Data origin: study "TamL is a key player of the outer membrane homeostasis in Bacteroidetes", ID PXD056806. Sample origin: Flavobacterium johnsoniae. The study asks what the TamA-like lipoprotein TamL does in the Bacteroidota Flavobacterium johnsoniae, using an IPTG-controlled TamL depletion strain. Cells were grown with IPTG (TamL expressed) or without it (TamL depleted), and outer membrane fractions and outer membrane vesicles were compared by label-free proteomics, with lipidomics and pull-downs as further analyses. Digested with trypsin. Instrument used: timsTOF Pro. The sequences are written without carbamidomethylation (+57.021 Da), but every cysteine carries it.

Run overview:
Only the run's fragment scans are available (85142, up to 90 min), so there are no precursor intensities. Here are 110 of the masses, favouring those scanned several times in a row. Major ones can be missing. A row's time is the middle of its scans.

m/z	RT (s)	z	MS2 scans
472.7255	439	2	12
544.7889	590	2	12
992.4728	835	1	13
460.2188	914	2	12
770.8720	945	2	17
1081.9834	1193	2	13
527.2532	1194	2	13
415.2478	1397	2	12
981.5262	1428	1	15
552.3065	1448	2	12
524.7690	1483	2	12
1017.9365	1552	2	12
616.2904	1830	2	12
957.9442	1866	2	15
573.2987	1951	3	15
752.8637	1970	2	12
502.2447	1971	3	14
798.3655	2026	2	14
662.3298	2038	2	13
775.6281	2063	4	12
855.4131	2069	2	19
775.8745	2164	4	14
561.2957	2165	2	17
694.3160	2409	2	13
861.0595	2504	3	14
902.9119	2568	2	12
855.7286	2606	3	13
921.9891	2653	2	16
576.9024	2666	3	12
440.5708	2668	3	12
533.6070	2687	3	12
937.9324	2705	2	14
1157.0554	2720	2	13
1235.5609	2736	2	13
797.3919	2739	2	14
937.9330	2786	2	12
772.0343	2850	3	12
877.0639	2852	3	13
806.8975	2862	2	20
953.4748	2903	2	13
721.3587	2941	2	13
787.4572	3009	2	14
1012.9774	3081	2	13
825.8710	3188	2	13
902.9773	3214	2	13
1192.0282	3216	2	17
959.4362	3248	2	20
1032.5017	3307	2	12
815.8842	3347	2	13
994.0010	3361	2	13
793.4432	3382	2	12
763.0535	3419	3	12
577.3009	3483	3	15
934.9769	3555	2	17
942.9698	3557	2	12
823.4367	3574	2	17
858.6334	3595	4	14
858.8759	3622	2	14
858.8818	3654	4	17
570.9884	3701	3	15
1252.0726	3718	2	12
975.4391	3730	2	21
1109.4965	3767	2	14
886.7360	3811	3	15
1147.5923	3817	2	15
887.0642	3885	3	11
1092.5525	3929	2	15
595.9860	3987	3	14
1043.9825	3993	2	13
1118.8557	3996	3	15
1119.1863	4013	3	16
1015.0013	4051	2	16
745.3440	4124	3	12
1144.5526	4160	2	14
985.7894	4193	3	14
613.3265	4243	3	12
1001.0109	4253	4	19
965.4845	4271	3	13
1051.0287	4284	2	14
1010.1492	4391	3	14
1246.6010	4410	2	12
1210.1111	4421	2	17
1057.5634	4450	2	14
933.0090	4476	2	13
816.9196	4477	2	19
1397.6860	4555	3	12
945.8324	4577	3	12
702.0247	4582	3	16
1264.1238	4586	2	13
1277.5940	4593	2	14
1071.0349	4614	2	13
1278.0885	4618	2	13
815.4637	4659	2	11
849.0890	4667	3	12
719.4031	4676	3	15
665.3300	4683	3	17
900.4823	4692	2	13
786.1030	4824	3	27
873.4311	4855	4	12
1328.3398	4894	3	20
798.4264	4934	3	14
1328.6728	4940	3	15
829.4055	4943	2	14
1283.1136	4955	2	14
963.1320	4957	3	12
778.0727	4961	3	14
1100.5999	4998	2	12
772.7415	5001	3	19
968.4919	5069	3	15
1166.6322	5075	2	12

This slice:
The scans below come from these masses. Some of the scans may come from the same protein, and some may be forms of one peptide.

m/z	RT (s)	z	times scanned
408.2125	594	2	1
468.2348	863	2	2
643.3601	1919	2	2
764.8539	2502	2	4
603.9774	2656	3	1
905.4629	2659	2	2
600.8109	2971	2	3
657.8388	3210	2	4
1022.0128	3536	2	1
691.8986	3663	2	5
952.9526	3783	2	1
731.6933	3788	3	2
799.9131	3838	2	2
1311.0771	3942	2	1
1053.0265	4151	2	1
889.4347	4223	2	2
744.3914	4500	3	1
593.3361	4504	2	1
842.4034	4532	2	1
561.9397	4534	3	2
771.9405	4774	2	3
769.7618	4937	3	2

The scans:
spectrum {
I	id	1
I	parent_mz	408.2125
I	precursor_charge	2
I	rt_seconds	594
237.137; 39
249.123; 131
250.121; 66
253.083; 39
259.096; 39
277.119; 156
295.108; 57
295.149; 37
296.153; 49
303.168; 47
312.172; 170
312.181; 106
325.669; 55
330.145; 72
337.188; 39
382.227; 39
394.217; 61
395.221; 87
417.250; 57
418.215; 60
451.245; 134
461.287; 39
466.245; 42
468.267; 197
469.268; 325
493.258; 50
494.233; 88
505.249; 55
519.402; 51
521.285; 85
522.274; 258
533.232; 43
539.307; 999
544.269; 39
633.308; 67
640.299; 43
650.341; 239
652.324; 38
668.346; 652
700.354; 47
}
Top candidate: FEAGVHR, high
Source protein: Peptide chain release factor 1 (prfA, A5FHI8)
Ions assigned: 237.137 (internal-VH); 249.123 (a2); 277.119 (b2); 295.149 (y2-NH3); 312.181 (y2); 325.669 (y6-H2O++); 330.145 (b3-H2O); 394.217 (y3-NH3); 451.245 (y4-NH3); 468.267 (y4); 522.274 (y5-NH3); 539.307 (y5); 650.341 (y6-H2O); 668.346 (y6)

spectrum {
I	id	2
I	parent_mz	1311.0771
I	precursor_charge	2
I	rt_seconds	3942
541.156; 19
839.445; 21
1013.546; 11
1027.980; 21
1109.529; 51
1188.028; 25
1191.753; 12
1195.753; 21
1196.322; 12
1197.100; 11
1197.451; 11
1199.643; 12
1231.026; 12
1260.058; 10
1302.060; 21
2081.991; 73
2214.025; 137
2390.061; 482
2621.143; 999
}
Top candidate: none found

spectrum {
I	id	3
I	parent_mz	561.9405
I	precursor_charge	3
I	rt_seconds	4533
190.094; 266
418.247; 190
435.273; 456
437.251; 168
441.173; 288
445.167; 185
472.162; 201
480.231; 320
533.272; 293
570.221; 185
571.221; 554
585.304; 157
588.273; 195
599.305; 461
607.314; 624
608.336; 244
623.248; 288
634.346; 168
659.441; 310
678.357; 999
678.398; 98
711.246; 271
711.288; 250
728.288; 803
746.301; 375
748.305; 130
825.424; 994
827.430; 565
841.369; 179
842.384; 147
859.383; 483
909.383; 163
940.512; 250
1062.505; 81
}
Top candidate: AGTGGDEASIFAGDLFR, fairly high
Source protein: Peptide chain release factor 1 (prfA, A5FHI8)
Ions assigned: 418.247 (y3-NH3); 435.273 (y3); 441.173 (b6-H2O); 533.272 (y4-NH3); 570.221 (b7-H2O); 607.314 (y5); 678.357 (y6); 728.288 (b9-H2O); 746.301 (b9); 825.424 (y7); 841.369 (b10-H2O); 859.383 (b10)

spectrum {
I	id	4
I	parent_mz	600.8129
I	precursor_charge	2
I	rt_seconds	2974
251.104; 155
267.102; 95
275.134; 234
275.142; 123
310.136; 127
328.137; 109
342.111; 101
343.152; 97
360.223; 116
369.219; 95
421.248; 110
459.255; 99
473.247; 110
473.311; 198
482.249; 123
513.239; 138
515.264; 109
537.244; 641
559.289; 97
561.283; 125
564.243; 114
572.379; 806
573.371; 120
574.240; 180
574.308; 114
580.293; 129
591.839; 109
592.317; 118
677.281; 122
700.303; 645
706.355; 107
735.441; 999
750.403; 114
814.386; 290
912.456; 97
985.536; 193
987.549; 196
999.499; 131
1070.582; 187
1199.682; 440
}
Top candidate: NTSYYVINVK, fairly high
Source protein: Cell shape-determining protein MreC (SAMN05444388_101485, A0A1M5GN29)
Ions assigned: 275.134 (a3); 360.223 (y3); 473.311 (y4); 513.239 (internal-SYYV); 572.379 (y5); 735.441 (y6); 985.536 (y8)

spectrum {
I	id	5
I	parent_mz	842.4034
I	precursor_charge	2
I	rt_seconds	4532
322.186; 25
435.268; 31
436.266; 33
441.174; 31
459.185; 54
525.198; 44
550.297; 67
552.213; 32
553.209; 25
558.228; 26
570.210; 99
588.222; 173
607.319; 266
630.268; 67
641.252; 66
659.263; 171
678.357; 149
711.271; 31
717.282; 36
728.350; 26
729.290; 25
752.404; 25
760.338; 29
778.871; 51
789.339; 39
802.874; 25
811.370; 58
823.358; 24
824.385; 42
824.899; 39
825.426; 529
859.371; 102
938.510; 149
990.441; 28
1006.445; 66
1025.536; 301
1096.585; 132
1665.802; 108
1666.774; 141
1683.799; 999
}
The same neutral mass as scan 3, in a different charge state and at about the same time. The peaks in common include that scan's b10, y3, y5, y6 and y7.
Top candidate: AGTGGDEASIFAGDLFR, high
Source protein: Peptide chain release factor 1 (prfA, A5FHI8)
Ions assigned: 322.186 (y2); 435.268 (y3); 441.174 (b6-H2O); 459.185 (b6); 550.297 (y4); 570.210 (b7-H2O); 588.222 (b7); 607.319 (y5); 641.252 (b8-H2O); 659.263 (b8); 678.357 (y6); 825.426 (y7); 859.371 (b10); 938.510 (y8); 1006.445 (b11); 1025.536 (y9); 1096.585 (y10); 1683.799 (p)

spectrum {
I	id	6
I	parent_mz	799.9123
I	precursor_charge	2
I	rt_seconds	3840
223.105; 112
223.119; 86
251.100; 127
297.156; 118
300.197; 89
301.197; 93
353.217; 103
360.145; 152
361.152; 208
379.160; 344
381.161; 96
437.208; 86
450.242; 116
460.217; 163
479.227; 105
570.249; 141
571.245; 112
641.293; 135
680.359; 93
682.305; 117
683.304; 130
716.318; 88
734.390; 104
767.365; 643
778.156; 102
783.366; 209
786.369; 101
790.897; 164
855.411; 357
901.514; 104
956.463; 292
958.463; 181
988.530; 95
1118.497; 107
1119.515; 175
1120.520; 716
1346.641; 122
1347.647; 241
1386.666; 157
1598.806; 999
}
Top candidate: VISSANFLSGGVYER, low
Source protein: Cell shape-determining protein MreC (SAMN05444388_101485, A0A1M5GN29), if the peptide is right
Ions assigned: 300.197 (b3); 767.365 (y7); 790.897 (p-H2O++); 1386.666 (y13)

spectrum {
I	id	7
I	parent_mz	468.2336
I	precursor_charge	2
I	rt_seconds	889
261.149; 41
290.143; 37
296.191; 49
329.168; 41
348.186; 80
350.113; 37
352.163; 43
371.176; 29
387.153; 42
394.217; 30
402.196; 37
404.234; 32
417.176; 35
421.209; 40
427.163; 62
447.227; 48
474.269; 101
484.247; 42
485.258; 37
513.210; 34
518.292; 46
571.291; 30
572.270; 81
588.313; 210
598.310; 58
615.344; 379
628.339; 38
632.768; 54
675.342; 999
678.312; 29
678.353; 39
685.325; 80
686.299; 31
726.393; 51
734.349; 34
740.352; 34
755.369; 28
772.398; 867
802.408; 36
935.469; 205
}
Top candidate: YPSNAIDR, high
Source protein: Peptidase S41, subfamily S41A unassigned peptidases (Fjoh_0093, A5FNT1)
Ions assigned: 329.168 (y6-H2O++); 474.269 (y4); 571.291 (y5-NH3); 588.313 (y5); 675.342 (y6); 755.369 (y7-NH3); 772.398 (y7)

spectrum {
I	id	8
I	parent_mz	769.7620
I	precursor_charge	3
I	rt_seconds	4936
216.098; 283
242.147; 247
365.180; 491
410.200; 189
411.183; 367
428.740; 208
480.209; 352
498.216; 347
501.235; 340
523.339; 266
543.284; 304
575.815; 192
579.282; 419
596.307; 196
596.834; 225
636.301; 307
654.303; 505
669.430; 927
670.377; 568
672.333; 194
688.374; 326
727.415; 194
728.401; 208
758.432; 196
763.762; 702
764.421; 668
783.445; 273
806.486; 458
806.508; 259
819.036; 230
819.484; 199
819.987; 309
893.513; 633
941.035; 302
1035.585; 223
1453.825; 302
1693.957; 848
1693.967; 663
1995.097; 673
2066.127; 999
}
Top candidate: QIADSVGAILFADISHPAGLIAK, fairly high
Source protein: Serine hydroxymethyltransferase (glyA, A5FEF4)
Ions assigned: 242.147 (b2); 410.200 (b4-H2O); 411.183 (b4-NH3); 498.216 (b5-NH3); 596.307 (b6-H2O); 596.834 (y12++); 654.303 (b7-NH3); 669.430 (y7); 670.377 (y13++); 763.762 (p-H2O+++); 783.445 (y15++); 806.486 (y8); 893.513 (y9); 1693.967 (y17); 1995.097 (y20); 2066.127 (y21)

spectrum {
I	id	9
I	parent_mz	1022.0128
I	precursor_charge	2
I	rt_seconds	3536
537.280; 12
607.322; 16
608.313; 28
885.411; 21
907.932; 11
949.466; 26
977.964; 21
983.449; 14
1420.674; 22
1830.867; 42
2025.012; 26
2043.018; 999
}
Top candidate: VIQHEYDHIEGVLFTDK, fairly high
Source protein: Peptide deformylase (def, A5FGV5)
Ions assigned: 607.322 (b5); 885.411 (b7); 1420.674 (b12); 1830.867 (y15); 2043.018 (p)

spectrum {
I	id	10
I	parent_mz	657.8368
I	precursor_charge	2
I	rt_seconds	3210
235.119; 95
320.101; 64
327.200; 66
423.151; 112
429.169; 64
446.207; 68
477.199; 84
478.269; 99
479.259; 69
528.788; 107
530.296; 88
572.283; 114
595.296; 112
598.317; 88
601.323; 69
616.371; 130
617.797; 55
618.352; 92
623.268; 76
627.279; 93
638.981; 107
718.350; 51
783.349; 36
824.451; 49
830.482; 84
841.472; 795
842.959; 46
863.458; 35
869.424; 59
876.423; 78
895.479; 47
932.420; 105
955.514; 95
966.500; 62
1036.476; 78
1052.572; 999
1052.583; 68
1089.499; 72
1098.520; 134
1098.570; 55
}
Top candidate: DFPNPQGLTTPK, fairly high
Source protein: Serine hydroxymethyltransferase (glyA, A5FEF4)
Ions assigned: 327.200 (y3-H2O); 478.269 (y9++); 598.317 (internal-PQGLTT); 616.371 (y6); 824.451 (y8-NH3); 841.472 (y8); 869.424 (b8); 955.514 (y9); 1052.572 (y10)

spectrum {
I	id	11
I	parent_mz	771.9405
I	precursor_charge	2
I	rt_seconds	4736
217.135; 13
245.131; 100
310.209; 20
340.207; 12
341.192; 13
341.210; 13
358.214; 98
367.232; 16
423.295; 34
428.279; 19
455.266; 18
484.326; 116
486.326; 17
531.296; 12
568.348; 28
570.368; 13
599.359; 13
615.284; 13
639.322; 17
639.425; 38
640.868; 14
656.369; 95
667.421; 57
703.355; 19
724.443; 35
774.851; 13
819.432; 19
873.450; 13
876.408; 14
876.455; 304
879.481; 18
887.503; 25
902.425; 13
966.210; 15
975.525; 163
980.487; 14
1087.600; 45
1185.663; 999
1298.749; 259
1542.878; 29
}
Top candidate: MILPIVGYGDPVLR, high
Source protein: Peptide deformylase (def, A5FGV5)
Ions assigned: 217.135 (a2); 245.131 (b2); 310.209 (internal-PIV); 340.207 (b3-H2O); 358.214 (b3); 367.232 (internal-PIVG); 423.295 (internal-LPIV); 455.266 (b4); 484.326 (y4); 568.348 (b5); 599.359 (y5); 639.425 (a6); 640.868 (y12-H2O++); 656.369 (y6); 667.421 (b6); 724.443 (b7); 819.432 (y7); 876.455 (y8); 887.503 (b8); 975.525 (y9); 1185.663 (y11); 1298.749 (y12); 1542.878 (p)

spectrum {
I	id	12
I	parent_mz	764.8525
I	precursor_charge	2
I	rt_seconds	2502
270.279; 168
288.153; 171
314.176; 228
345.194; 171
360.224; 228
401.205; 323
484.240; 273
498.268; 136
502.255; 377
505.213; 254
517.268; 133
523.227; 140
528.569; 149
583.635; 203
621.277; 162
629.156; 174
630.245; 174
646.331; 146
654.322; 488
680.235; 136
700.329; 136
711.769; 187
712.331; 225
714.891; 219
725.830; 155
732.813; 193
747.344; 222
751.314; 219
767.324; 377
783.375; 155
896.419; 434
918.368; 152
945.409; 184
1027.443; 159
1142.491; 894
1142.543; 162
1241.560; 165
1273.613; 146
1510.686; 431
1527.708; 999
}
Top candidate: TSVVDMNEGTSGGFK, fairly high
Source protein: Peptide chain release factor 1 (prfA, A5FHI8)
Ions assigned: 288.153 (b3); 314.176 (internal-VVD); 401.205 (internal-SVVD); 484.240 (b5-H2O); 502.255 (b5); 621.277 (y12++); 747.344 (b7); 896.419 (y9); 1027.443 (y10); 1142.491 (y11); 1241.560 (y12)

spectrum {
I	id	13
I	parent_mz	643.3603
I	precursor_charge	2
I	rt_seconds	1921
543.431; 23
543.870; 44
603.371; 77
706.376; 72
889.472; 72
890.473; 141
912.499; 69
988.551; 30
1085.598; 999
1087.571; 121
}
Top candidate: SLPVSAEEGLKR, fairly high
Source protein: NAD-dependent epimerase/dehydratase (Fjoh_0337, A5FN52)
Ions assigned: 889.472 (y8); 988.551 (y9); 1085.598 (y10)

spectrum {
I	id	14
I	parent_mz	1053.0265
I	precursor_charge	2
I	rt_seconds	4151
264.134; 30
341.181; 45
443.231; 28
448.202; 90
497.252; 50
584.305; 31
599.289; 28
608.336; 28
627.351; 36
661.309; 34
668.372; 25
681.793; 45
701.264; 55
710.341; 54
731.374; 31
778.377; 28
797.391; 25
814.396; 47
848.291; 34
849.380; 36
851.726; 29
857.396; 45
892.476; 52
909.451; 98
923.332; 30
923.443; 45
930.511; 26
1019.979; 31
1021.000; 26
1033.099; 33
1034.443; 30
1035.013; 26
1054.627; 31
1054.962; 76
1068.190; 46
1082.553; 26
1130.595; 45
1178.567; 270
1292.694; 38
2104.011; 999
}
Top candidate: ELLENQSIPSGIYNVADDK, low
Source protein: NAD-dependent epimerase/dehydratase (Fjoh_0337, A5FN52), if the peptide is right
Ions assigned: 448.202 (y4); 661.309 (y6); 710.341 (b6-NH3); 814.396 (b7); 909.451 (b8-H2O); 923.443 (y17-NH3++); 1178.567 (y11)

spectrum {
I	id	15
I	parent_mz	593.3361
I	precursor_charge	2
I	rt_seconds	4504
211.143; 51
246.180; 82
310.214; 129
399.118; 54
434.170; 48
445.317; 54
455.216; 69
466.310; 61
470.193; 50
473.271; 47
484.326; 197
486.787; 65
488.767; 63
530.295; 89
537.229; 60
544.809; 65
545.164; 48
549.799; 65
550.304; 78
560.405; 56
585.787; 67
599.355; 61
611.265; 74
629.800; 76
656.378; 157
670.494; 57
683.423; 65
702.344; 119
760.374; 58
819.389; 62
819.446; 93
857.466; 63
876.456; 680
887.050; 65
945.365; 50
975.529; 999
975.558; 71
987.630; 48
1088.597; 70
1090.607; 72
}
Against scan 11, the neutral mass is about 357.21 Da lighter. Recurring here: scan 11's y4, y5, y6, y7, y8 and y9. Shifted by that mass: scan 11's b5 to 211.143 (b2 here), b6 to 310.214 (b3 here), b8 to 530.295 (b5 here).
Top candidate: PIVGYGDPVLR, high
Source protein: Peptide deformylase (def, A5FGV5)
Ions assigned: 211.143 (b2); 310.214 (b3); 484.326 (y4); 530.295 (b5); 544.809 (y10++); 599.355 (y5); 656.378 (y6); 702.344 (b7); 819.446 (y7); 876.456 (y8); 975.529 (y9); 1088.597 (y10)

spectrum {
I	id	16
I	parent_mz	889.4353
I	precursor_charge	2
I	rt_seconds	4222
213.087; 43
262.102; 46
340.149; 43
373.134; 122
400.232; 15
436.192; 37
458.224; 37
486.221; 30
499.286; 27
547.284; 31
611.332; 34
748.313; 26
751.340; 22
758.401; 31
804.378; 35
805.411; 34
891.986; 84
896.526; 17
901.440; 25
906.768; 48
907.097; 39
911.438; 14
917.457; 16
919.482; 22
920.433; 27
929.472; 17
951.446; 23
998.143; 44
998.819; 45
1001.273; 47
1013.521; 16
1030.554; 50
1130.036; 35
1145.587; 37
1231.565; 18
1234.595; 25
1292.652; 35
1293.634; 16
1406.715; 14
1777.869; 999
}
Top candidate: DEQIFDLIQEEKDR, high
Source protein: Serine hydroxymethyltransferase (glyA, A5FEF4)
Ions assigned: 373.134 (b3); 400.232 (y3-H2O); 458.224 (a4); 486.221 (b4); 547.284 (y4); 748.313 (b6); 758.401 (y12-H2O++); 804.378 (y6); 917.457 (y7); 1013.521 (y8-NH3); 1030.554 (y8); 1145.587 (y9); 1231.565 (b10); 1292.652 (y10); 1777.869 (p)

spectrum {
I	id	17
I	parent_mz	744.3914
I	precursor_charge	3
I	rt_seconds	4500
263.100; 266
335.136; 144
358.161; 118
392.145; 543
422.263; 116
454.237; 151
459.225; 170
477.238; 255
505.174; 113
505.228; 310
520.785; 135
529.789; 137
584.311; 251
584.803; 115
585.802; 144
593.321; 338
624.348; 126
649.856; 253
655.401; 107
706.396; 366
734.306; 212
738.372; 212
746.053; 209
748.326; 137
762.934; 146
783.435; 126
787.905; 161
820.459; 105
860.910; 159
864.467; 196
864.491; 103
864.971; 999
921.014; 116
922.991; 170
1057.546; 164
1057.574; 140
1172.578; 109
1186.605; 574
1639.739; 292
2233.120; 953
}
Top candidate: FDEISDLIIQPDVISDQKR, high
Source protein: Peptide chain release factor 1 (prfA, A5FHI8)
Ions assigned: 263.100 (b2); 358.161 (internal-DEI); 392.145 (b3); 505.228 (b4); 584.311 (y10-H2O++); 584.803 (y10-NH3++); 593.321 (y10++); 649.856 (y11++); 706.396 (y12++); 738.372 (p-H2O+++); 762.934 (y13++); 820.459 (y14++); 1057.574 (y9)

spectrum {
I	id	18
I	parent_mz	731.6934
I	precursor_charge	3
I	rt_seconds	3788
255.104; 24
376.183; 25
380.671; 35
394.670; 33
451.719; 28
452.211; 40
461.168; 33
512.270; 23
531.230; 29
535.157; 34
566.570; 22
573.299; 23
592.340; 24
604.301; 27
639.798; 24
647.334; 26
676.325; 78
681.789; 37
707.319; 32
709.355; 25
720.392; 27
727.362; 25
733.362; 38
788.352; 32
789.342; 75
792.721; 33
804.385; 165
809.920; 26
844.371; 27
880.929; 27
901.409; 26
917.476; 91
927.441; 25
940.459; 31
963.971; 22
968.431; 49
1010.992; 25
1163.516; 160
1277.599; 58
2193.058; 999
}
Compared with scan 16, this peptide measures about 415.20 Da heavier. Shared peaks include scan 16's y6 and y7. Shifted by that mass: scan 16's b4 to 901.409 (b7 here), b6 to 1163.516 (b9 here).
Top candidate: MQRDEQIFDLIQEEKDR, high
Source protein: Serine hydroxymethyltransferase (glyA, A5FEF4)
Ions assigned: 394.670 (b6++); 531.230 (b4); 573.299 (y9++); 676.325 (y5); 804.385 (y6); 880.929 (y14-NH3++); 901.409 (b7); 917.476 (y7); 1163.516 (b9); 2193.058 (p)

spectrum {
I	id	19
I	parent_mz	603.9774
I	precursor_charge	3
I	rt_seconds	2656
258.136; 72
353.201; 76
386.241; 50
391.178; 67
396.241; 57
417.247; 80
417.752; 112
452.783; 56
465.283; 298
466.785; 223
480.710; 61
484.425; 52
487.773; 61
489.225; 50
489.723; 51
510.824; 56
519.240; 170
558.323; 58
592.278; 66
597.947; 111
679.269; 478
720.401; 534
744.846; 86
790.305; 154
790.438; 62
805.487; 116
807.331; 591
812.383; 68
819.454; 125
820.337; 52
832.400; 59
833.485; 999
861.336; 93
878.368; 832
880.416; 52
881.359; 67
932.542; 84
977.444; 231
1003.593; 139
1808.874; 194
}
Top candidate: LTHIPTGLVAQCQDEK, high
Source protein: Peptide chain release factor 1 (prfA, A5FHI8)
Ions assigned: 391.178 (y3); 417.247 (b8++); 465.283 (b4); 466.785 (b9++); 480.710 (y8-NH3++); 489.225 (y8++); 489.723 (y8++ iso1); 519.240 (y4); 679.269 (y5); 720.401 (b7); 790.305 (y6-NH3); 805.487 (a8); 807.331 (y6); 832.400 (b15++); 833.485 (b8); 861.336 (y7-NH3); 878.368 (y7); 932.542 (b9); 977.444 (y8); 1003.593 (b10)

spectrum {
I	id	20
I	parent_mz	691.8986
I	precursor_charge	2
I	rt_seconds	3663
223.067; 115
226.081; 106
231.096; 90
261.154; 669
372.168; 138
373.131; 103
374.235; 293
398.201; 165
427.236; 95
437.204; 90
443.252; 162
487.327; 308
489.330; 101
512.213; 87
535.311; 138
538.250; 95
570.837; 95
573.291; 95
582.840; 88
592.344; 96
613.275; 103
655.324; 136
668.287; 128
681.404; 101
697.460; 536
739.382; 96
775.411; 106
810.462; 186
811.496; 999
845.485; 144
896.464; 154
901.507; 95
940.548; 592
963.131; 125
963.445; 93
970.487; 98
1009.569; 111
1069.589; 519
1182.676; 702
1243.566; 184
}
Top candidate: TVLEENPILINK, high
Source protein: Peptidase S41, subfamily S41A unassigned peptidases (Fjoh_0093, A5FNT1)
Ions assigned: 261.154 (y2); 374.235 (y3); 443.252 (b4); 487.327 (y4); 582.840 (y10-H2O++); 697.460 (y6); 811.496 (y7); 896.464 (b8); 940.548 (y8); 1009.569 (b9); 1069.589 (y9); 1182.676 (y10)

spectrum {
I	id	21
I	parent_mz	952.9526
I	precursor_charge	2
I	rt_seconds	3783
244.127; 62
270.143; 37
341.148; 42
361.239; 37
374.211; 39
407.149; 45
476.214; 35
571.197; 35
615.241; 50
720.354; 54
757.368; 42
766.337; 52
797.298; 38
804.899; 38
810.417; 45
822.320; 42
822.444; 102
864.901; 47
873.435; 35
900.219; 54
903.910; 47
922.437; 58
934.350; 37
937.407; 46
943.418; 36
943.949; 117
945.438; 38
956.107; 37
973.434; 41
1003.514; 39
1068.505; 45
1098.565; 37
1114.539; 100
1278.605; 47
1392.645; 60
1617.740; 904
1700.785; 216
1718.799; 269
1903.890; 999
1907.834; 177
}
Top candidate: VSTPQDYYEANFELTK, fairly high
Source protein: NAD-dependent epimerase/dehydratase (Fjoh_0337, A5FN52)
Ions assigned: 270.143 (b3-H2O); 341.148 (internal-PQD); 361.239 (y3); 822.444 (y7); 937.407 (b8-NH3); 943.949 (p-H2O++); 1114.539 (y9); 1392.645 (y11); 1617.740 (y13); 1700.785 (y14-H2O); 1718.799 (y14)

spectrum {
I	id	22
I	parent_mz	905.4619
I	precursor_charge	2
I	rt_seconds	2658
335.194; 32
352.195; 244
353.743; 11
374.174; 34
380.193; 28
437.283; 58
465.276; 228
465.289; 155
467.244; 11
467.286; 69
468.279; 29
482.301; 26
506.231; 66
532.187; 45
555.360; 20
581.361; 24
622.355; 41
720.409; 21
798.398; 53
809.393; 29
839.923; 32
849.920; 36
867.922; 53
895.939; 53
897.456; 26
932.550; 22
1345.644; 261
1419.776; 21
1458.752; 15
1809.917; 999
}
Same neutral mass as scan 19, at another charge and at about the same time. Shared peaks include scan 19's b4, b7 and b9.
Top candidate: LTHIPTGLVAQCQDEK, fairly high
Source protein: Peptide chain release factor 1 (prfA, A5FHI8)
Ions assigned: 352.195 (b3); 465.276 (b4); 532.187 (internal-QCQD); 720.409 (b7); 798.398 (y14++); 839.923 (y15-H2O++); 932.550 (b9); 1345.644 (y12); 1458.752 (y13); 1809.917 (p)

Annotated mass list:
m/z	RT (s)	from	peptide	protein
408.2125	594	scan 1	FEAGVHR	prfA
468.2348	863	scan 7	YPSNAIDR	Peptidase S41, subfamily S41A unassigned peptidases (A5FNT1)
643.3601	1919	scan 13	SLPVSAEEGLKR	NAD-dependent epimerase/dehydratase (A5FN52)
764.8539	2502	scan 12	TSVVDMNEGTSGGFK	prfA
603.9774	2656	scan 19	LTHIPTGLVAQCQDEK	prfA
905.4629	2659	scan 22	LTHIPTGLVAQCQDEK	prfA
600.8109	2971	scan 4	NTSYYVINVK	Cell shape-determining protein MreC (A0A1M5GN29)
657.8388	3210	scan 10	DFPNPQGLTTPK	glyA
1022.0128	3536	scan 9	VIQHEYDHIEGVLFTDK	def
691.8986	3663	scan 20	TVLEENPILINK	Peptidase S41, subfamily S41A unassigned peptidases (A5FNT1)
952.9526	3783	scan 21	VSTPQDYYEANFELTK	NAD-dependent epimerase/dehydratase (A5FN52)
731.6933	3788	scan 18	MQRDEQIFDLIQEEKDR	glyA
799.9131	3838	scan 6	VISSANFLSGGVYER (uncertain)	Cell shape-determining protein MreC (A0A1M5GN29), if the peptide is right
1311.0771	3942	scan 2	unknown	-
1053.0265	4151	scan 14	ELLENQSIPSGIYNVADDK (uncertain)	NAD-dependent epimerase/dehydratase (A5FN52), if the peptide is right
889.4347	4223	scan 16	DEQIFDLIQEEKDR	glyA
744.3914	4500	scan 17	FDEISDLIIQPDVISDQKR	prfA
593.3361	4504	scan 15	PIVGYGDPVLR	def
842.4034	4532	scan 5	AGTGGDEASIFAGDLFR	prfA
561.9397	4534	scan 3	AGTGGDEASIFAGDLFR	prfA
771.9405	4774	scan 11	MILPIVGYGDPVLR	def
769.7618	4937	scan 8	QIADSVGAILFADISHPAGLIAK	glyA

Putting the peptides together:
- Scans 1, 3, 5, 12, 17, 19 and 22: 5 peptides of Peptide chain release factor 1 (prfA, A5FHI8). These scans cover residues 12-30, 116-132, 145-159, 176-182 and 244-259 of its 358 residues.
- Scans 7 and 20: 2 peptides of Peptidase S41, subfamily S41A unassigned peptidases (Fjoh_0093, A5FNT1). These scans cover residues 92-99 and 208-219 of its 490 residues.
- Scans 8, 10, 16 and 18: 4 peptides of Serine hydroxymethyltransferase (glyA, A5FEF4). These scans cover residues 1-17, 181-203 and 237-248 of its 424 residues.
- Scans 9, 11 and 15: 3 peptides of Peptide deformylase (def, A5FGV5). These scans cover residues 1-14 and 144-160 of its 196 residues.
- Scans 13 and 21: 2 peptides of NAD-dependent epimerase/dehydratase (Fjoh_0337, A5FN52). These scans cover residues 60-75 and 280-291 of its 298 residues. Scan 14 may belong here too.